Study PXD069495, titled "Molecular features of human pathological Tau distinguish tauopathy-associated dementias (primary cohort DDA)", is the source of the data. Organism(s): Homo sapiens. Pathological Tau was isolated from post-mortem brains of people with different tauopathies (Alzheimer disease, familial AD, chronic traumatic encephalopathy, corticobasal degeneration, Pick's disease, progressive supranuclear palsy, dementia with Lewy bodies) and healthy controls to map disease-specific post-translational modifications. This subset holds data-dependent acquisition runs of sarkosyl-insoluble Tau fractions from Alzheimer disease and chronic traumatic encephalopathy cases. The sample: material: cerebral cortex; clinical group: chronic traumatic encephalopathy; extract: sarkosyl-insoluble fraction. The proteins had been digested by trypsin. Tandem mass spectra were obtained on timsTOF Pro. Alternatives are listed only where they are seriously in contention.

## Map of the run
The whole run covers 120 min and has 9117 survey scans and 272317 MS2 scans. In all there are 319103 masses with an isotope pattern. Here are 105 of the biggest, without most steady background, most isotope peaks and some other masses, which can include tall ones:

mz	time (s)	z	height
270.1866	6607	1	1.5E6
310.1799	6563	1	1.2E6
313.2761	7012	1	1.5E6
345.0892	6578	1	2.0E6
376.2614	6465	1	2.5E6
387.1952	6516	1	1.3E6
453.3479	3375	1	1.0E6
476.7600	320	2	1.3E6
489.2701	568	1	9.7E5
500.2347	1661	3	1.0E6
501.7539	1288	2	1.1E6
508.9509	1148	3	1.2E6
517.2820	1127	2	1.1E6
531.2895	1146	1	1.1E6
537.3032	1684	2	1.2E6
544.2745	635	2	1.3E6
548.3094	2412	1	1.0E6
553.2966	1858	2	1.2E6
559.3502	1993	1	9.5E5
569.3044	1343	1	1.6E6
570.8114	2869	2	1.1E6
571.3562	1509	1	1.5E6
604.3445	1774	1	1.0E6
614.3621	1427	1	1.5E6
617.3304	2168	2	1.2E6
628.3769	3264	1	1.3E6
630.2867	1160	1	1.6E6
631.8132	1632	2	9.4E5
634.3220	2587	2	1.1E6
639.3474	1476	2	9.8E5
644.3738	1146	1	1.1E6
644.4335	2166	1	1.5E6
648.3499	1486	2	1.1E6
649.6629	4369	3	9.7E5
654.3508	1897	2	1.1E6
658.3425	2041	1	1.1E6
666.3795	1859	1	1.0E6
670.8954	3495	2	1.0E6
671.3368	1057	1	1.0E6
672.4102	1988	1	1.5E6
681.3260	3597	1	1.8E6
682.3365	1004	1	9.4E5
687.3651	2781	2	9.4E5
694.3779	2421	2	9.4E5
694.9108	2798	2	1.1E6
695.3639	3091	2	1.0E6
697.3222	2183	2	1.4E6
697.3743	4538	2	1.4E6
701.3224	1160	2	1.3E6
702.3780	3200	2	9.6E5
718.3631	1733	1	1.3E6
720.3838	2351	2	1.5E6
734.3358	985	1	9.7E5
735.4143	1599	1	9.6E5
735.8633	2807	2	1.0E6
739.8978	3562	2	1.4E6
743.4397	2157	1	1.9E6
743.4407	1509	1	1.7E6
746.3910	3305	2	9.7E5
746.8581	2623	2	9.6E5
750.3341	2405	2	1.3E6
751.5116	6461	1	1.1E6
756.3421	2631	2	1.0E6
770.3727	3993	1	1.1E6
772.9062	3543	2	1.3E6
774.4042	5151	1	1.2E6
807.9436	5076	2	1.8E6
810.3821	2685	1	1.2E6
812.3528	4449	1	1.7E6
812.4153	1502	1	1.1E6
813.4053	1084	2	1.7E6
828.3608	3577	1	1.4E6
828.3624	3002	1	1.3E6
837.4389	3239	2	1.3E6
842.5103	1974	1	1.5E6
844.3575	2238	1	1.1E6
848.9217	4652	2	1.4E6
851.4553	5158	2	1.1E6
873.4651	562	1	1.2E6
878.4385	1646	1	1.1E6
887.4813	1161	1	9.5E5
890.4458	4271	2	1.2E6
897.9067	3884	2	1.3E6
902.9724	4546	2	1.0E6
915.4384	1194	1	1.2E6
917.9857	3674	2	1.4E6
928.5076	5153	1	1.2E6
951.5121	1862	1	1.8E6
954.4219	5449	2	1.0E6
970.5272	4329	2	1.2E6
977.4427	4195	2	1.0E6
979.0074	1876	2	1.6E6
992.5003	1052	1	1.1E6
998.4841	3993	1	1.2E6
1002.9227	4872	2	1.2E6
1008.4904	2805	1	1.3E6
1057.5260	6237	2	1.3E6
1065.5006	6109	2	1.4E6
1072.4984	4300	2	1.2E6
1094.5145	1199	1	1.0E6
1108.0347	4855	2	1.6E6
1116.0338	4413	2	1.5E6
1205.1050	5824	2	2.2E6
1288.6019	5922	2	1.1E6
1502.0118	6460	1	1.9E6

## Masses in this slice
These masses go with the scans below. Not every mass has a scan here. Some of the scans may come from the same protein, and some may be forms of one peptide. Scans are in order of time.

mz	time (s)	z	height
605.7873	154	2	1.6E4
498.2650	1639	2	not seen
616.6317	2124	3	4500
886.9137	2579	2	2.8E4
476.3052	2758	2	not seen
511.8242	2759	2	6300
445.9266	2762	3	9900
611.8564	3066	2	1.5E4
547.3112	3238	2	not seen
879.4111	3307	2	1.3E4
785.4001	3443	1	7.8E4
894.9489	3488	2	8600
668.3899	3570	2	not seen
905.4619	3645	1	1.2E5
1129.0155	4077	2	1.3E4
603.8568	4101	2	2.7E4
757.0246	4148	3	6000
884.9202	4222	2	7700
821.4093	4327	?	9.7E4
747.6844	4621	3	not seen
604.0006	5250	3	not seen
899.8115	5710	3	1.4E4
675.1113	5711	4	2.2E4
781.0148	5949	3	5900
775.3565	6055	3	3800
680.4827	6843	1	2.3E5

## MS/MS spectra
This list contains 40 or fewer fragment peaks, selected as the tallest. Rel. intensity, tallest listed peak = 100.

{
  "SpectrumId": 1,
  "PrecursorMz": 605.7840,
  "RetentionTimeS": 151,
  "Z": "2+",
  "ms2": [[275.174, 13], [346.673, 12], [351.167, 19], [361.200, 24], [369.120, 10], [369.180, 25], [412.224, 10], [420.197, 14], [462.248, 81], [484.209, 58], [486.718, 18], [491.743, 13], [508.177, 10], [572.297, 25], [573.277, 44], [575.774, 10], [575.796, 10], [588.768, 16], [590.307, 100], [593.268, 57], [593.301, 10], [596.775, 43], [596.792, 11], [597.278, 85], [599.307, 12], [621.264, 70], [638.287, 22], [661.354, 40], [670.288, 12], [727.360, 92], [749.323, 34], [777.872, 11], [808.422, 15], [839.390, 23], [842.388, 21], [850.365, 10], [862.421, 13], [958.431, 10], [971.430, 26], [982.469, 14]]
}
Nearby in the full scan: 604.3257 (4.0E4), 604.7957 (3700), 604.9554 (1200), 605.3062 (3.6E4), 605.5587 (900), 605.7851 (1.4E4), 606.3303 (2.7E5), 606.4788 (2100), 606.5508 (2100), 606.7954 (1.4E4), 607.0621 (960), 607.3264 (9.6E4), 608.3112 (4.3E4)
Peptide candidates:
- [Gln->pyro-Glu]-QKEDHQTWR (very high)
Source protein: Solute carrier family 12 member 5 (SLC12A5, Q9H2X9)
Annotation: y2 (361.20), y3 (462.25), y4 (590.31), y5 (727.36), y6 (842.39), y7 (971.43), b3 (369.18), b4 (484.21), b5 (621.26), b6 (749.32), b7 (850.37), y4-H2O (572.30), y4-NH3 (573.28), b3-H2O (351.17), a5 (593.27), precursor-H2O 2+ (596.78), precursor-NH3 2+ (597.28)

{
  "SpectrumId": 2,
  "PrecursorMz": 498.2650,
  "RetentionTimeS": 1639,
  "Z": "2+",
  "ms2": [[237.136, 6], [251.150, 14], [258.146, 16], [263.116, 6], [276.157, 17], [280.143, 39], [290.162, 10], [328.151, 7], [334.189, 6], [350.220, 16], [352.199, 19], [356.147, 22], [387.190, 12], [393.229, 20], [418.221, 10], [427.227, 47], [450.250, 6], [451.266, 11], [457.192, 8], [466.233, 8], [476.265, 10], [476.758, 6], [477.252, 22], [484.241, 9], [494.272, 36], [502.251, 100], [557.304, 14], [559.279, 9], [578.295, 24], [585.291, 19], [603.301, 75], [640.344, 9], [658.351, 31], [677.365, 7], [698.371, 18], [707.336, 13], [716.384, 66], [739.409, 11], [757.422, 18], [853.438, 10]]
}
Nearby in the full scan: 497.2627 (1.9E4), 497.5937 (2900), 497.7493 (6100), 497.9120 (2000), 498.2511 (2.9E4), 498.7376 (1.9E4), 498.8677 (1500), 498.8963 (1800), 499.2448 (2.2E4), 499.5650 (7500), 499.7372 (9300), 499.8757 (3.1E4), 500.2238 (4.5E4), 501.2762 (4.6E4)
Peptide candidates: no confident match

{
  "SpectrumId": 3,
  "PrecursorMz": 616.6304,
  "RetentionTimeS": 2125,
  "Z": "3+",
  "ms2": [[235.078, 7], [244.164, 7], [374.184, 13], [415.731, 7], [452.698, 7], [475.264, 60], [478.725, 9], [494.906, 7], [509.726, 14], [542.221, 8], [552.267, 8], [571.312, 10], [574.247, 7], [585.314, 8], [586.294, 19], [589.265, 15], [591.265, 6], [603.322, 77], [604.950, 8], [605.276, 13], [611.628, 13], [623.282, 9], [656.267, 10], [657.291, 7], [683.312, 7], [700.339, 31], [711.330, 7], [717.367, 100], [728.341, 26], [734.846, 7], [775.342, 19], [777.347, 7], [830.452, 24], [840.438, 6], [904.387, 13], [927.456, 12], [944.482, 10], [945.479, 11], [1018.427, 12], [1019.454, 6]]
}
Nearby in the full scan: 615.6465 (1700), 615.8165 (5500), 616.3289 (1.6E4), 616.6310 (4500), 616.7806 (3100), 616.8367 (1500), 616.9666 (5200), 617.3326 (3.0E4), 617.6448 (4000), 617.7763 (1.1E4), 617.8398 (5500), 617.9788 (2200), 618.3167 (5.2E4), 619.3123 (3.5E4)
Peptide candidates:
- SM[Oxidation]KPEWENLNQSNVR (high)
Source protein: Solute carrier family 12 member 5 (SLC12A5, Q9H2X9)
Annotation: y4 (475.26), y5 (603.32), y6 (717.37), y7 (830.45), y7 2+ (415.73), y8 (944.48), b2 (235.08), b5 (589.27), b6 (775.34), b7 (904.39), b7 2+ (452.70), b8 (1018.43), b8 2+ (509.73), b10 2+ (623.28), y5-H2O (585.31), y5-NH3 (586.29), y6-NH3 (700.34), y8-NH3 (927.46), y12-NH3 2+ (734.85), int(PEWE) (542.22), int(PEWEN) (656.27), y8 M+1 (945.48)

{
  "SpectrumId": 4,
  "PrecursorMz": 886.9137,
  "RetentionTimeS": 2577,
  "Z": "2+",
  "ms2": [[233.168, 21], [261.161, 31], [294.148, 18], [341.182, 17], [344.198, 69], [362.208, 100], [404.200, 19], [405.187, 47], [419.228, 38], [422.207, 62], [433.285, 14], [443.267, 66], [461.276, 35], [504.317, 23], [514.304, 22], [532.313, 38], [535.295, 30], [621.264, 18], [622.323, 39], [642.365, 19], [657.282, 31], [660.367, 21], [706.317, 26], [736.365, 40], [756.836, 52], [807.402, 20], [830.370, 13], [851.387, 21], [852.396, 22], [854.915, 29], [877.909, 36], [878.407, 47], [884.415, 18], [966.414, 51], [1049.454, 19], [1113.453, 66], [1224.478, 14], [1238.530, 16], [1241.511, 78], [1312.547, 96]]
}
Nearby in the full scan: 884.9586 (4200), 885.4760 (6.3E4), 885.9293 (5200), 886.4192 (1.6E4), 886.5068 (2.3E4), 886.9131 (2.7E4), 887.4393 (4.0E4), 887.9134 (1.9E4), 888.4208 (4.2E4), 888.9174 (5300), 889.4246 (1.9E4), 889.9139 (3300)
Peptide candidates:
- IFTVAQM[Oxidation]DDNSIQM[Oxidation]K (very high)
Source protein: Solute carrier family 12 member 5 (SLC12A5, Q9H2X9) (or a close relative)
Annotation: y2 (294.15), y3 (422.21), y4 (535.30), y5 (622.32), y6 (736.37), y7 (851.39), y8 (966.41), y9 (1113.45), y10 (1241.51), y10 2+ (621.26), y11 (1312.55), y12 2+ (706.32), y13 2+ (756.84), y14 2+ (830.37), b2 (261.16), b3 (362.21), b4 (461.28), b5 (532.31), b6 (660.37), b7 (807.40), b11 (1238.53), y9-CH4SO (1049.45), y10-NH3 (1224.48), b3-H2O (344.20), b4-H2O (443.27), b5-H2O (514.30), b6-H2O (642.37), a2 (233.17), a5 (504.32), precursor-CH4SO 2+ (854.92), precursor-H2O 2+ (877.91), precursor-NH3 2+ (878.41), int(FTVA) (419.23), y7 M+1 (852.40)

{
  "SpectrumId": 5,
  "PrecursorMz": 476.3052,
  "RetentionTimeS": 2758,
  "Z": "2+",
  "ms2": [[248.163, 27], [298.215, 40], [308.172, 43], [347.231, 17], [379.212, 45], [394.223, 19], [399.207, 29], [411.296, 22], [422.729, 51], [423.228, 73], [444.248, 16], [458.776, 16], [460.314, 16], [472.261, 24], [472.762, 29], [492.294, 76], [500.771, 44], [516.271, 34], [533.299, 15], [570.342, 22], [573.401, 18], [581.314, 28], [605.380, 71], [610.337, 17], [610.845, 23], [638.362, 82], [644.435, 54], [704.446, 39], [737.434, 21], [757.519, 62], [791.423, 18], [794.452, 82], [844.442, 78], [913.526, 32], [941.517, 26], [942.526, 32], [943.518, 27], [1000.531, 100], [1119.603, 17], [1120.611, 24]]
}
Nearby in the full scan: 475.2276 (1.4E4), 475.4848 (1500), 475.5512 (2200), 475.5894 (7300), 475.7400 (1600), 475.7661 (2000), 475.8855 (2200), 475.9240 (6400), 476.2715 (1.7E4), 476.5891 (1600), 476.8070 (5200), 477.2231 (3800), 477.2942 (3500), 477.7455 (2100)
Peptide candidates:
- GHLALLVTK (very high)
Source protein: Solute carrier family 12 member 5 (SLC12A5, Q9H2X9)
Annotation: y2 (248.16), y3 (347.23), y4 (460.31), y5 (573.40), y6 (644.44), y7 (757.52), b3 (308.17), b4 (379.21), b5 (492.29), b6 (605.38), b7 (704.45), int(LAL) (298.22), int(LALL) (411.30)

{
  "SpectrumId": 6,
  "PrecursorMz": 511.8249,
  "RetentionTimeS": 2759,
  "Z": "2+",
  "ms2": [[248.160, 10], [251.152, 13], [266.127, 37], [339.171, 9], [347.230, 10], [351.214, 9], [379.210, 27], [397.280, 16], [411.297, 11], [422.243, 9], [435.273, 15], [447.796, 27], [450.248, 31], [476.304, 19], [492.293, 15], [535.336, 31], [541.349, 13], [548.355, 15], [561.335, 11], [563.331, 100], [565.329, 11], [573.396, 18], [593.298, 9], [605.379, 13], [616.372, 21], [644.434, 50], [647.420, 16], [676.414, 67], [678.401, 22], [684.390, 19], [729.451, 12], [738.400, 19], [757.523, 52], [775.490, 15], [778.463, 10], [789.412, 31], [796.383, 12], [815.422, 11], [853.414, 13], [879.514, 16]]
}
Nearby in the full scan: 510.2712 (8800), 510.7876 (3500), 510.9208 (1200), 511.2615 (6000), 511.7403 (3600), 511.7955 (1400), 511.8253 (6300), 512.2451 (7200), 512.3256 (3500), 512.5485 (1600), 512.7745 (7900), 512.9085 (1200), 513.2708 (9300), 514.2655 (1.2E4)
Relative to scan 5, this peptide measures about 71.04 Da heavier. Recurring here: that scan's y2, y3, y5, y6 and y7. Shifted by that mass: that scan's b3 to 379.21 (b4 here), b4 to 450.25 (b5 here), b5 to 563.33 (b6 here), b6 to 676.41 (b7 here), b7 to 775.49 (b8 here).
Peptide candidates:
- AGHLALLVTK (very high)
Source protein: Solute carrier family 12 member 5 (SLC12A5, Q9H2X9)
Annotation: y2 (248.16), y3 (347.23), y5 (573.40), y6 (644.43), y7 (757.52), y8 2+ (447.80), y9 2+ (476.30), b3 (266.13), b4 (379.21), b5 (450.25), b6 (563.33), b7 (676.41), b8 (775.49), a4 (351.21), a6 (535.34), int(HL) (251.15), int(ALLV) (397.28), int(LALL) (411.30), int(HLAL) (435.27)

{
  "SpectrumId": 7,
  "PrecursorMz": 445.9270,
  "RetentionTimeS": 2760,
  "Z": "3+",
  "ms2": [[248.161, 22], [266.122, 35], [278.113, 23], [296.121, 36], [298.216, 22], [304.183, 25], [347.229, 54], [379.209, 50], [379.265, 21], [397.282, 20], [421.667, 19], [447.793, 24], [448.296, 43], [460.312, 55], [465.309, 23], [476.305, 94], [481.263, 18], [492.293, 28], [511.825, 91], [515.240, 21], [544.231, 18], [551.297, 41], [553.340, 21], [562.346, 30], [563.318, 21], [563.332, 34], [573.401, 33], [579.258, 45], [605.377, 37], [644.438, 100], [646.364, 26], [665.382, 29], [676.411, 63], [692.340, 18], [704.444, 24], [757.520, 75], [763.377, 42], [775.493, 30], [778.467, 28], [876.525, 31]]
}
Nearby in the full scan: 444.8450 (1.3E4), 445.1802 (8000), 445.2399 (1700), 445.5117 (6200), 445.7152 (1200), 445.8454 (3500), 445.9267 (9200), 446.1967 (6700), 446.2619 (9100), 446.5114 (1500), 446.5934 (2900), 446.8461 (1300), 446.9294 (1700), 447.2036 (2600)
Against scan 6, this peptide measures about 313.12 Da heavier. The peaks in common include scan 6's y2, y3, y5, y6, y7, y8 2+ and y9 2+. Shifted by that mass: scan 6's b3 to 579.26 (b6 here), b4 to 692.34 (b7 here), b5 to 763.38 (b8 here).
Peptide candidates:
- [Glu->pyro-Glu]-ETTAGHLALLVTK (moderate)
Source protein: Solute carrier family 12 member 5 (SLC12A5, Q9H2X9), if the peptide is right
Annotation: y2 (248.16), y3 (347.23), y4 (460.31), y5 (573.40), y6 (644.44), y7 (757.52), y7 2+ (379.27), y8 2+ (447.79), y9 2+ (476.31), y10 2+ (511.83), y11 2+ (562.35), b6 (579.26), b7 (692.34), b8 (763.38), y11-H2O 2+ (553.34), b3-H2O (296.12), int(LAL) (298.22), int(AGHL) (379.21), int(ALLV) (397.28)

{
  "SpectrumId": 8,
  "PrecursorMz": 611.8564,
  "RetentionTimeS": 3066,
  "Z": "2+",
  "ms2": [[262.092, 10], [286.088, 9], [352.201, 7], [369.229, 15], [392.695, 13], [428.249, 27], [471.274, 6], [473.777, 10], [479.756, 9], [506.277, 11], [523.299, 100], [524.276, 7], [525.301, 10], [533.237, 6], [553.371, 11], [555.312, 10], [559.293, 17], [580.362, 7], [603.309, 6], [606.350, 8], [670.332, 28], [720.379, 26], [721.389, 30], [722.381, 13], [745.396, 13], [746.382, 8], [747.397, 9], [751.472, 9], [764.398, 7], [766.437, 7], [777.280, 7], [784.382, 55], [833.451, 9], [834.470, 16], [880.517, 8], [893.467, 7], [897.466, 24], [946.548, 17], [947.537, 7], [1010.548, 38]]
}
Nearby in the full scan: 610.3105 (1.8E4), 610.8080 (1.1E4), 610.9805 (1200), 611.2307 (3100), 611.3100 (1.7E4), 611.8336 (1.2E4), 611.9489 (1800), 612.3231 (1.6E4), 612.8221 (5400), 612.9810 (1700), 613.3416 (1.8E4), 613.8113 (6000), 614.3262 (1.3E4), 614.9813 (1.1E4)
Peptide candidates:
- LVLLNM[Oxidation]PGPPR (very high)
Source protein: Solute carrier family 12 member 5 (SLC12A5, Q9H2X9) (or a close relative)
Annotation: y3 (369.23), y5 (523.30), y6 (670.33), y7 (784.38), y7 2+ (392.70), y8 (897.47), y9 (1010.55), y10 2+ (555.31), b5 (553.37), y3-NH3 (352.20), y5-NH3 (506.28), y7-CH4SO (720.38), y9-CH4SO (946.55)

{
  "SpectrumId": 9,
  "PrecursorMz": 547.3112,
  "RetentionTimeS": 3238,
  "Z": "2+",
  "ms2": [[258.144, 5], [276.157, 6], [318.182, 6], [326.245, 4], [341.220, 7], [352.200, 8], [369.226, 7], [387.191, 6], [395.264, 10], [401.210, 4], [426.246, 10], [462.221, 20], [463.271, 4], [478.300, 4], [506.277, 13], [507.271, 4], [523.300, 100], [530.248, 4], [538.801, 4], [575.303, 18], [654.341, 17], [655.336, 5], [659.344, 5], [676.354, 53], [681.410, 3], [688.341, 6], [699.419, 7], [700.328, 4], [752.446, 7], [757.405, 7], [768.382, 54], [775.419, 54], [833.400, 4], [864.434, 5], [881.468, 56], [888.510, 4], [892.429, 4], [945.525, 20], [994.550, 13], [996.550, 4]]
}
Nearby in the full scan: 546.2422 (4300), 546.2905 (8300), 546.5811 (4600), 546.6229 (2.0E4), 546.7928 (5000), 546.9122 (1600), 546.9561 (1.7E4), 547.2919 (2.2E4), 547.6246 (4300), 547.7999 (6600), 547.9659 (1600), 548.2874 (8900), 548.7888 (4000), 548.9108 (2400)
Compared with scan 8, the neutral mass is about 129.09 Da lighter. Shared peaks include that scan's y3 and y5. Moved by the same mass: scan 8's y8 to 768.38 (y7 here), y9 to 881.47 (y8 here).
Peptide candidates:
- VLLNMPGPPR (very high)
Source protein: Solute carrier family 12 member 5 (SLC12A5, Q9H2X9) (or a close relative)
Annotation: y3 (369.23), y4 (426.25), y5 (523.30), y6 (654.34), y7 (768.38), y8 (881.47), y9 (994.55), b3 (326.25), y3-NH3 (352.20), y5-NH3 (506.28), y8-NH3 (864.43), precursor-NH3 2+ (538.80), int(LLN) (341.22)

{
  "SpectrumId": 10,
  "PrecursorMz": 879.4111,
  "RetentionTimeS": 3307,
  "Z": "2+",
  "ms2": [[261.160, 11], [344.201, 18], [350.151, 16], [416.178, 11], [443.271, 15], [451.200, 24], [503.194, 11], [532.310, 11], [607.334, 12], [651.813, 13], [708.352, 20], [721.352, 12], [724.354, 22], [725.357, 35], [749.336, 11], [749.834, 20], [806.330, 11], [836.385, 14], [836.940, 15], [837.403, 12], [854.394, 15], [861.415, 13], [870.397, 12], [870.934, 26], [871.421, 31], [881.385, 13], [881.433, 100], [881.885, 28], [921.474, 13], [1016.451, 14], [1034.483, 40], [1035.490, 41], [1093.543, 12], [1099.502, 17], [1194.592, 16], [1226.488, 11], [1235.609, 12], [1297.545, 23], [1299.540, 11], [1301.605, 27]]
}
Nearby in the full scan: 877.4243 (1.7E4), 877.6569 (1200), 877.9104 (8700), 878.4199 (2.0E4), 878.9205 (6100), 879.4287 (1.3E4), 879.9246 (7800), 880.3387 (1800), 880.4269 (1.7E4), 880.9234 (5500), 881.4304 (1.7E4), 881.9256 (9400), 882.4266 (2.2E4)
Compared with scan 4, the neutral mass is about 15.01 Da lighter. Recurring here: that scan's b2 and b5. Shifted by that mass, divided by the ion's charge: that scan's y6 to 721.35, y7 to 836.39, y10 to 1226.49, y11 to 1297.55, y13 2+ to 749.34.
Peptide candidates:
- IFTVAQM[Oxidation]DDN[Deamidated]SIQMK (low)
- IFTVAQM[Oxidation]DDNSIQ[Deamidated]MK (very low)
Source protein: Solute carrier family 12 member 5 (SLC12A5, Q9H2X9) (or a close relative), if the peptide is right
Annotation (first sequence): y6 (721.35), y7 (836.39), y10 (1226.49), y11 (1297.55), y13 2+ (749.34), b2 (261.16), b5 (532.31), b3-H2O (344.20), b4-H2O (443.27), precursor-H2O 2+ (870.40), y13 2+ M+1 (749.83)

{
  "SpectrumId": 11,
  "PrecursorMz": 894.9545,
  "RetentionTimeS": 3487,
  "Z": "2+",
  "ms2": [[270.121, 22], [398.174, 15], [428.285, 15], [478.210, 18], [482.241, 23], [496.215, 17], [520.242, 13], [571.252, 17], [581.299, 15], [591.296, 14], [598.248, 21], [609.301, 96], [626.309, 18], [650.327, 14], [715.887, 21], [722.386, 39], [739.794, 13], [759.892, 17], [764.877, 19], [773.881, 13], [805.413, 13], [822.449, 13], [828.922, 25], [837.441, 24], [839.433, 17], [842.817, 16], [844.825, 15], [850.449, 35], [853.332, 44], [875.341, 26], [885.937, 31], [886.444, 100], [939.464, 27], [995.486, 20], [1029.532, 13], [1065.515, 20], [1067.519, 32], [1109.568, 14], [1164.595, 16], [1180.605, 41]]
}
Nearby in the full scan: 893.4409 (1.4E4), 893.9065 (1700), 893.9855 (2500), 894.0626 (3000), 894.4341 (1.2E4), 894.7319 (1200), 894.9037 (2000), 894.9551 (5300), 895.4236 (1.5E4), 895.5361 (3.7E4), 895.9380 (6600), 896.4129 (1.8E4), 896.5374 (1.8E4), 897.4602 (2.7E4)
Peptide candidates:
- DGVSHLIQSGGLGGLQHN (very high)
Source protein: Solute carrier family 12 member 5 (SLC12A5, Q9H2X9)
Annotation: y2 (270.12), y3 (398.17), y10 (939.46), y11 (1067.52), y12 (1180.61), y14 2+ (715.89), y17 2+ (837.44), b5 (496.22), b6 (609.30), b7 (722.39), b8 (850.45), b12 (1164.60), b17 2+ (828.92), b5-H2O (478.21), b6-H2O (591.30), a8 (822.45), precursor-H2O 2+ (885.94), precursor-NH3 2+ (886.44)

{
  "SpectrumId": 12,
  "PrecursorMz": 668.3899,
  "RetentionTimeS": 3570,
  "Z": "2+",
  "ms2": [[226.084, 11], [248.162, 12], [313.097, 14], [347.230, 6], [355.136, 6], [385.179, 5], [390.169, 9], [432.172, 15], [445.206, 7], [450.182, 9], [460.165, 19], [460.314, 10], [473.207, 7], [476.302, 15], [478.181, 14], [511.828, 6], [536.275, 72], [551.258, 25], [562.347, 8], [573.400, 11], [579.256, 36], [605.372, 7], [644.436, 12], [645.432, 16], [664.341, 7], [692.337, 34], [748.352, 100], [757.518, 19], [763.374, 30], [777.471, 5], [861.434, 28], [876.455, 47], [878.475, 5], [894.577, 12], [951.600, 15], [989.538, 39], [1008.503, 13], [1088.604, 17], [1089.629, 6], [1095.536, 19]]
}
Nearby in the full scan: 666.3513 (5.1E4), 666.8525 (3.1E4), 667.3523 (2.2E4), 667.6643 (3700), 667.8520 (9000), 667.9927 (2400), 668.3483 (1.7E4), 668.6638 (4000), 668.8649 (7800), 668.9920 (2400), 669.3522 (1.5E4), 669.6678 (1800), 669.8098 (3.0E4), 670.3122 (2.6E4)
Against scan 6, the neutral mass is about 313.13 Da heavier. The peaks in common include that scan's y2, y3, y5, y6, y7 and y9 2+. Moved by the same mass: that scan's b3 to 579.26 (b6 here), b4 to 692.34 (b7 here), b5 to 763.37 (b8 here), b6 to 876.46 (b9 here), b7 to 989.54 (b10 here).
Peptide candidates:
- [Glu->pyro-Glu]-ETTAGHLALLVTK (moderate)
Source protein: Solute carrier family 12 member 5 (SLC12A5, Q9H2X9), if the peptide is right
Annotation: y2 (248.16), y3 (347.23), y4 (460.31), y5 (573.40), y6 (644.44), y7 (757.52), y8 (894.58), y9 (951.60), y9 2+ (476.30), y10 2+ (511.83), y11 2+ (562.35), b4 (385.18), b6 (579.26), b7 (692.34), b8 (763.37), b9 (876.46), b10 (989.54), b11 (1088.60), a6 (551.26), a7 (664.34)

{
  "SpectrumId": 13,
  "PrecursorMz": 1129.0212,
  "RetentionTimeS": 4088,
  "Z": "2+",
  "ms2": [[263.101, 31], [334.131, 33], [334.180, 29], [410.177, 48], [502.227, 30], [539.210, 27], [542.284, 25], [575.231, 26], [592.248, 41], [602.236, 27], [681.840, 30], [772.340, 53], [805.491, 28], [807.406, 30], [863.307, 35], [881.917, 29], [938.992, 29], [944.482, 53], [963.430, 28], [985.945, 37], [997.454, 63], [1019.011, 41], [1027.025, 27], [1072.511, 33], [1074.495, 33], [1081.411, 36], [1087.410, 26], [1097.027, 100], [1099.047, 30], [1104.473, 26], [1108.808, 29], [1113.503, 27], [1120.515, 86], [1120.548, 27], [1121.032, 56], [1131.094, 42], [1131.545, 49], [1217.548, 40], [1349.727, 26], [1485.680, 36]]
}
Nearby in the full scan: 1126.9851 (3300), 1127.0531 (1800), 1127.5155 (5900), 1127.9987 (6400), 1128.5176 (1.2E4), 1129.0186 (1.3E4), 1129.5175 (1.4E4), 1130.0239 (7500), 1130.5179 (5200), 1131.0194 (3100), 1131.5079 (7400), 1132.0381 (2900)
Peptide candidates:
- DFFSM[Oxidation]KPEWENLNQSNVR (high)
Source protein: Solute carrier family 12 member 5 (SLC12A5, Q9H2X9)
Annotation: y8 (944.48), y12 (1485.68), y13 2+ (807.41), b2 (263.10), b3 (410.18), b6 (772.34), precursor-NH3 2+ (1120.52)

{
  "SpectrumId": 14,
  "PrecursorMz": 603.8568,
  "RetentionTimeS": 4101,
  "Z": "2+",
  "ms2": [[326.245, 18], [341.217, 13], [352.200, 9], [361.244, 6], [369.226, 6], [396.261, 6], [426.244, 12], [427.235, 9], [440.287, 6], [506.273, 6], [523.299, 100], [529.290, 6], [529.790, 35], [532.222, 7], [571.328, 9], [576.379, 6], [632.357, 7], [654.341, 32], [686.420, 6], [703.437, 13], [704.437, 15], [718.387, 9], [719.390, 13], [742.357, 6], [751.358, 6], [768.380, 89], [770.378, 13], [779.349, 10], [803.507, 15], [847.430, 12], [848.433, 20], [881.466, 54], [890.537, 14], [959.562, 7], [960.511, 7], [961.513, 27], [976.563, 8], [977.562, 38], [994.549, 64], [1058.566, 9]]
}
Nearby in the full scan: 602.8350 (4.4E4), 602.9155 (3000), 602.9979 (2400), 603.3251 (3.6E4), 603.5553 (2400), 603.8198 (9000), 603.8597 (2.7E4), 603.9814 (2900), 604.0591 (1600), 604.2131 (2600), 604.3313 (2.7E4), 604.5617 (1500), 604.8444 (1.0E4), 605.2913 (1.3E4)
Against scan 8, the neutral mass is about 16.00 Da lighter. Shared peaks include that scan's y3 and y5. Shifted by that mass: that scan's y6 to 654.34, y7 to 768.38, y8 to 881.47, y9 to 994.55.
Peptide candidates:
- LVLLNMPGPPR (very high)
Source protein: Solute carrier family 12 member 5 (SLC12A5, Q9H2X9) (or a close relative)
Annotation: y3 (369.23), y4 (426.24), y5 (523.30), y6 (654.34), y7 (768.38), y8 (881.47), y9 (994.55), b3 (326.25), y3-NH3 (352.20), y5-NH3 (506.27), y7-NH3 (751.36), int(LLN) (341.22), int(VLLN) (440.29)
Looks chimeric with: DLSSVQTLLTK (2+, m/z 602.84): y3 (361.24), y6 (703.44), y9 (976.56), b10 (1058.57)

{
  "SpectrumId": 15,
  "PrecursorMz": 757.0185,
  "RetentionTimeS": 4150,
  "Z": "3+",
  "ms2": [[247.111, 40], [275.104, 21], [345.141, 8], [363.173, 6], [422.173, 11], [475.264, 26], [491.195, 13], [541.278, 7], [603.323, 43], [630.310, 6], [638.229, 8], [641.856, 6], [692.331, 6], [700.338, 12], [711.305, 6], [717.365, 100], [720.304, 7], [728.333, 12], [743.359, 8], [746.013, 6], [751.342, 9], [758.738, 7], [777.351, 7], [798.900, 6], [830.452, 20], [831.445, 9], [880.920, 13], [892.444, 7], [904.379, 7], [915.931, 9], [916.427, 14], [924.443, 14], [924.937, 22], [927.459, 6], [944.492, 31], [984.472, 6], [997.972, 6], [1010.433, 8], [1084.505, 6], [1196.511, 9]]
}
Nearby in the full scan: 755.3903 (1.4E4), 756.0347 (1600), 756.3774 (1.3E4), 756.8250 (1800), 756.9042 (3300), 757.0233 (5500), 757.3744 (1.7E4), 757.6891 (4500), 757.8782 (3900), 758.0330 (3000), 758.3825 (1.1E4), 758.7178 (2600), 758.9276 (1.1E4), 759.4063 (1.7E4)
Compared with scan 3, the neutral mass is about 421.16 Da heavier. Recurring here: scan 3's y4, y5, y6, y7 and y8. Shifted by that mass, divided by the ion's charge: that scan's b5 to 1010.43 (b8 here), b6 to 1196.51 (b9 here), b8 2+ to 720.30 (b11 2+ here).
Peptide candidates:
- [Formyl]-DFFSMKPEWENLNQSNVR (low)
- DFFS[Formyl]MKPEWENLNQSNVR (very low)
Source protein: Solute carrier family 12 member 5 (SLC12A5, Q9H2X9), if the peptide is right
Annotation (first sequence): y4 (475.26), y5 (603.32), y6 (717.37), y7 (830.45), y8 (944.49), y10 2+ (630.31), y12 2+ (743.36), b8 (1010.43), b9 (1196.51), b11 2+ (720.30), y6-NH3 (700.34), y8-NH3 (927.46), y13-NH3 2+ (798.90), b5-H2O (638.23), precursor-NH3 3+ (751.34), int(KPEW) (541.28)

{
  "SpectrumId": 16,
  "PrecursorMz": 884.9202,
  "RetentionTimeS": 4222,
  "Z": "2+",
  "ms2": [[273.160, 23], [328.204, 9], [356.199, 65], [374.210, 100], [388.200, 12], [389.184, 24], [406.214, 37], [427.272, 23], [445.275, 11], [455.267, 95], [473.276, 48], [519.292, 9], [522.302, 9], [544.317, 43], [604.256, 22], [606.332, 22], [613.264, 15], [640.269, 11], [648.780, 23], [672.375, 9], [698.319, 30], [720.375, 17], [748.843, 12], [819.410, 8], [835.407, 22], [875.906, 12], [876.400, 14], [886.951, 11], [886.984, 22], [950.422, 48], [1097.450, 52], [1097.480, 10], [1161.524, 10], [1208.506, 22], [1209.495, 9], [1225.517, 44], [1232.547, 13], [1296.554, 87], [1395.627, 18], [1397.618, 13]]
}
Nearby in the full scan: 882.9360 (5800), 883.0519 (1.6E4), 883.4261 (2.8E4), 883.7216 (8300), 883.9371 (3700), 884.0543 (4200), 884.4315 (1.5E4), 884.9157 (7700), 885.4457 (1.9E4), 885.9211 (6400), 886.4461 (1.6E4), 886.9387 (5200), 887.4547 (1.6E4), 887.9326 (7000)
Peptide candidates:
- [Formyl]-IFTVAQMDDNSIQMK (very low)
- IFT[Formyl]VAQMDDNSIQMK (very low)
Source protein: Solute carrier family 12 member 5 (SLC12A5, Q9H2X9) (or a close relative), if the peptide is right
Annotation (first sequence): y3 (406.21), y4 (519.29), y5 (606.33), y6 (720.38), y7 (835.41), y8 (950.42), b7 (819.41), y3-H2O (388.20), y3-NH3 (389.18), b11-H2O (1232.55), precursor-H2O 2+ (875.91), precursor-NH3 2+ (876.40)

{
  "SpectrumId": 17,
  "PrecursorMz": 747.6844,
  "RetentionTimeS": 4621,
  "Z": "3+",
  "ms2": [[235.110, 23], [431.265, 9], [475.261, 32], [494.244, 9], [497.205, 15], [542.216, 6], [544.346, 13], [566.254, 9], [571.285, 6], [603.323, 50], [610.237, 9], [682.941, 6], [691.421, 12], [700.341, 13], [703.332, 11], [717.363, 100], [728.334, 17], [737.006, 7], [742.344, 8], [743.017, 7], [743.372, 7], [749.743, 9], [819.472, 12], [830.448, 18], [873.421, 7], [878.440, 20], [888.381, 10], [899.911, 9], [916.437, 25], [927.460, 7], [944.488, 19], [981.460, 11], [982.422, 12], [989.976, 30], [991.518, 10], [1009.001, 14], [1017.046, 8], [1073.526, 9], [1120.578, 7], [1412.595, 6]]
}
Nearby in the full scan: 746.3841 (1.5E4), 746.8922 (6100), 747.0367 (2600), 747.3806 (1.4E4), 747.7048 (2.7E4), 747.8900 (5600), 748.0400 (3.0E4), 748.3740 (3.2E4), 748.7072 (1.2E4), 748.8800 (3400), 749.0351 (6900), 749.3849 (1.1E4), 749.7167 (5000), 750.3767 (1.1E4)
Compared with scan 3, the neutral mass is about 393.16 Da heavier. Recurring here: scan 3's y4, y5, y6, y7 and y8. Shifted by that mass: scan 3's b5 to 982.42 (b8 here).
Peptide candidates:
- DFFSMKPEWENLNQSNVR (very high)
Source protein: Solute carrier family 12 member 5 (SLC12A5, Q9H2X9)
Annotation: y4 (475.26), y5 (603.32), y6 (717.36), y7 (830.45), y8 (944.49), y9 (1073.53), y12 2+ (743.37), y15 2+ (916.44), y16 2+ (989.98), b4 (497.21), b8 (982.42), y6-NH3 (700.34), y8-NH3 (927.46), y16-NH3 2+ (981.46), b5-H2O (610.24), a2 (235.11), int(FSMK) (494.24)

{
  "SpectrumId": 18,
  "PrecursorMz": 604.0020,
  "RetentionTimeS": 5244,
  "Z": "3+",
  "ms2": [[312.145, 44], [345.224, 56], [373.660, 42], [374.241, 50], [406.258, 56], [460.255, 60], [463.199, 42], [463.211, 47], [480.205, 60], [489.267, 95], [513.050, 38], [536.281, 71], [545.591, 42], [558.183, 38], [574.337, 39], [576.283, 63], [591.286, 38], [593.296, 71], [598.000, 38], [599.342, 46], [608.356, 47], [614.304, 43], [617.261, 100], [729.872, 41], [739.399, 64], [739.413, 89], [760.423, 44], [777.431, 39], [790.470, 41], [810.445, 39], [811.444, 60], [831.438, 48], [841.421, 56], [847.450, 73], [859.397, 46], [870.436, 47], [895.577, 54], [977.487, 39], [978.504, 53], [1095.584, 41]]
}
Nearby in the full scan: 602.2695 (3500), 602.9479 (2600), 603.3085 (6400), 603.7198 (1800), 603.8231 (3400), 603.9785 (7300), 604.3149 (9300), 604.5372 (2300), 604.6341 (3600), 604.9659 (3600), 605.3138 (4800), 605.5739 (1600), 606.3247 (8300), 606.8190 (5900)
Peptide candidates: no reliable match

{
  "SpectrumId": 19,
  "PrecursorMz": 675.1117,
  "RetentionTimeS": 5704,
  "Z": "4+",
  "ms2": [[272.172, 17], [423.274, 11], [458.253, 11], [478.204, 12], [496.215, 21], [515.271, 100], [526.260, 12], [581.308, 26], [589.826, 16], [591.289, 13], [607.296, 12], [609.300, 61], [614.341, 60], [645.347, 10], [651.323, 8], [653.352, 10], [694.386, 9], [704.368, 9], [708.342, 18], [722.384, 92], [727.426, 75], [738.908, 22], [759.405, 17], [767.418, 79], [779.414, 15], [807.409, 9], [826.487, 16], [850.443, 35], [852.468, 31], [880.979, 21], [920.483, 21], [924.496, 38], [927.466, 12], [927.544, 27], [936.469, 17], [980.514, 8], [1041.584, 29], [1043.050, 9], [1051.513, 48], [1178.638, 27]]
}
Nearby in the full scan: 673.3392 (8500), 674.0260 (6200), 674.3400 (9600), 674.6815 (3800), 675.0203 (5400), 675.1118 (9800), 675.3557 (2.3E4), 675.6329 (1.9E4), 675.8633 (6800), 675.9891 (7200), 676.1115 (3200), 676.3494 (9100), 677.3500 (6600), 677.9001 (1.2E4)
Relative to scan 11, this peptide measures about 908.52 Da heavier. The peaks in common include scan 11's b5, b6, b7 and b8. Shifted by that mass: that scan's y2 to 1178.64 (y10 here).
Peptide candidates:
- DGVSHLIQSGGLGGLQHNTVLVGWPR (very high)
Source protein: Solute carrier family 12 member 5 (SLC12A5, Q9H2X9)
Annotation: y2 (272.17), y3 (458.25), y4 (515.27), y5 (614.34), y6 (727.43), y7 (826.49), y8 (927.54), y9 (1041.58), y10 (1178.64), y10 2+ (589.83), y13 2+ (738.91), y14 2+ (767.42), y16 2+ (852.47), y17 2+ (880.98), y18 2+ (924.50), b5 (496.22), b6 (609.30), b7 (722.38), b8 (850.44), b11 (1051.51), b11 2+ (526.26), b19 2+ (936.47), y10-NH3 2+ (581.31), y11-NH3 2+ (645.35), b5-H2O (478.20), b6-H2O (591.29), b7-H2O (704.37), b19-H2O 2+ (927.47), a7 (694.39)

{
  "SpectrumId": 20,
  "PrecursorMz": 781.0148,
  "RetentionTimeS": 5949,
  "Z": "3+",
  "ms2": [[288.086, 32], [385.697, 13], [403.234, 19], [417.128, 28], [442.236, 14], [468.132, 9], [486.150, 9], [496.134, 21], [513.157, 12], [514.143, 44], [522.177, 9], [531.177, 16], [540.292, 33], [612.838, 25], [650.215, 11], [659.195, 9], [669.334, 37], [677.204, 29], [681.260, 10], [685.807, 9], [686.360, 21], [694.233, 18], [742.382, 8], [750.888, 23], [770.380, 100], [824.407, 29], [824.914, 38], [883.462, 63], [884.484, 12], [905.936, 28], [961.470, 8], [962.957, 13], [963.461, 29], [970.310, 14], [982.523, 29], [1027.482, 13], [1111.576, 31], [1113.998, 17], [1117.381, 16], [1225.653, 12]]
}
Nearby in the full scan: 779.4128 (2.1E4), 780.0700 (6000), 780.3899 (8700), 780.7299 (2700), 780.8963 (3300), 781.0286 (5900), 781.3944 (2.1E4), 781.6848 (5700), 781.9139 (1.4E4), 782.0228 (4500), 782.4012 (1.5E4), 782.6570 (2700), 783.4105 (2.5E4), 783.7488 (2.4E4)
Peptide candidates:
- N[Deamidated]GDENYM[Oxidation]EFLEVLTEHLDR (high)
Source protein: Solute carrier family 12 member 5 (SLC12A5, Q9H2X9)
Annotation: y3 (403.23), y4 (540.29), y5 (669.33), y6 (770.38), y6 2+ (385.70), y7 (883.46), y7 2+ (442.24), y8 (982.52), y9 (1111.58), y10 2+ (612.84), y11 2+ (686.36), y12 2+ (750.89), y13 2+ (824.41), y14 2+ (905.94), y15 2+ (962.96), y16 2+ (1027.48), b3 (288.09), b4 (417.13), b5 (531.18), b6 (694.23), b8 (970.31), b9 (1117.38), y12-NH3 2+ (742.38), b5-H2O (513.16), b5-NH3 (514.14), b6-NH3 (677.20), y13 2+ M+1 (824.91), y15 2+ M+1 (963.46)

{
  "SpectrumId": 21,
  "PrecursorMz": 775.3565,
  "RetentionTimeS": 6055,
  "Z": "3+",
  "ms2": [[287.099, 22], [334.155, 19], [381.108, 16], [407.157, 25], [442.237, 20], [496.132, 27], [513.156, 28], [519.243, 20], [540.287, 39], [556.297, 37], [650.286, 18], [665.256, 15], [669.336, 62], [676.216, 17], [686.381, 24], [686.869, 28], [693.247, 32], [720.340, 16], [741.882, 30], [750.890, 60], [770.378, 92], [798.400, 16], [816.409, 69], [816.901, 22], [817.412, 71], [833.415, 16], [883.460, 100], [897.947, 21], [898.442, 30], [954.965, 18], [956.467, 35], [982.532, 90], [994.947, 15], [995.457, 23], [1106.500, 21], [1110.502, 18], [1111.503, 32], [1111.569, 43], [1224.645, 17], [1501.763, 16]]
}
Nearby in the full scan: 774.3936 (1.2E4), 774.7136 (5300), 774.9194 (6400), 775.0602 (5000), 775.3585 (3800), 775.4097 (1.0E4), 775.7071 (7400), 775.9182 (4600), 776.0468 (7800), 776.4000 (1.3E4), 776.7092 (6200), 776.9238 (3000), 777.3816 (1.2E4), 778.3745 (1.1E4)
Relative to scan 20, the neutral mass is about 16.97 Da lighter. Recurring here: that scan's y4, y5, y6, y7, y7 2+, y8, y9 and y12 2+.
Peptide candidates:
- NGDENYMEFLEVLTEHLDR (very high)
Source protein: Solute carrier family 12 member 5 (SLC12A5, Q9H2X9)
Annotation: y4 (540.29), y5 (669.34), y6 (770.38), y7 (883.46), y7 2+ (442.24), y8 (982.53), y9 (1111.57), y9 2+ (556.30), y10 (1224.65), y12 2+ (750.89), y13 2+ (816.41), y14 2+ (897.95), y15 2+ (954.97), b3 (287.10), b6 (693.25), y12-H2O 2+ (741.88), b5-NH3 (513.16), b6-NH3 (676.22), a6 (665.26), int(ENY) (407.16), int(EFLE) (519.24), y14 2+ M+1 (898.44)

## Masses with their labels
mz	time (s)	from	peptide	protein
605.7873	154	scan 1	[Gln->pyro-Glu]-QKEDHQTWR	SLC12A5
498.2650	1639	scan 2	unlabelled	-
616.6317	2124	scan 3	SM[Oxidation]KPEWENLNQSNVR	SLC12A5
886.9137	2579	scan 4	IFTVAQM[Oxidation]DDNSIQM[Oxidation]K	SLC12A5 (or a close relative)
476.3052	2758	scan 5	GHLALLVTK	SLC12A5
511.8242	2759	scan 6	AGHLALLVTK	SLC12A5
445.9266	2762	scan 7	[Glu->pyro-Glu]-ETTAGHLALLVTK (uncertain)	SLC12A5, if the peptide is right
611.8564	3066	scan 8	LVLLNM[Oxidation]PGPPR	SLC12A5 (or a close relative)
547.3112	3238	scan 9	VLLNMPGPPR	SLC12A5 (or a close relative)
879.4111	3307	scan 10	IFTVAQM[Oxidation]DDN[Deamidated]SIQMK (uncertain)	SLC12A5 (or a close relative), if the peptide is right
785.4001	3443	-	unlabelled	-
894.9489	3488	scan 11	DGVSHLIQSGGLGGLQHN	SLC12A5
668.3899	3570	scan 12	[Glu->pyro-Glu]-ETTAGHLALLVTK (uncertain)	SLC12A5, if the peptide is right
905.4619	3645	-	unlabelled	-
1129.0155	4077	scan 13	DFFSM[Oxidation]KPEWENLNQSNVR	SLC12A5
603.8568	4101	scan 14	LVLLNMPGPPR	SLC12A5 (or a close relative)
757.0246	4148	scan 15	[Formyl]-DFFSMKPEWENLNQSNVR (uncertain)	SLC12A5, if the peptide is right
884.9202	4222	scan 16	[Formyl]-IFTVAQMDDNSIQMK (only a guess)	SLC12A5 (or a close relative), if the peptide is right
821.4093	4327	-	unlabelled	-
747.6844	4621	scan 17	DFFSMKPEWENLNQSNVR	SLC12A5
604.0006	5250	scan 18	unlabelled	-
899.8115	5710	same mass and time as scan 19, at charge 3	DGVSHLIQSGGLGGLQHNTVLVGWPR	SLC12A5
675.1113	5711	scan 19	DGVSHLIQSGGLGGLQHNTVLVGWPR	SLC12A5
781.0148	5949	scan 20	N[Deamidated]GDENYM[Oxidation]EFLEVLTEHLDR	SLC12A5
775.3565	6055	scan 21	NGDENYMEFLEVLTEHLDR	SLC12A5
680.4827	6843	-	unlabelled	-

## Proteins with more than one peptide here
- Scans 1, 3, 4, 5, 6, 8, 9, 11, 13, 14, 17, 19, 20 and 21: 11 peptides of Solute carrier family 12 member 5 (SLC12A5, Q9H2X9). These scans cover residues 775-800, 804-812, 823-832, 881-895, 1054-1071, 1092-1102 and 1105-1123 of its 1139 residues. 3 of the peptides could also come from a close relative. Scans 7, 10, 12, 15 and 16 may belong here too.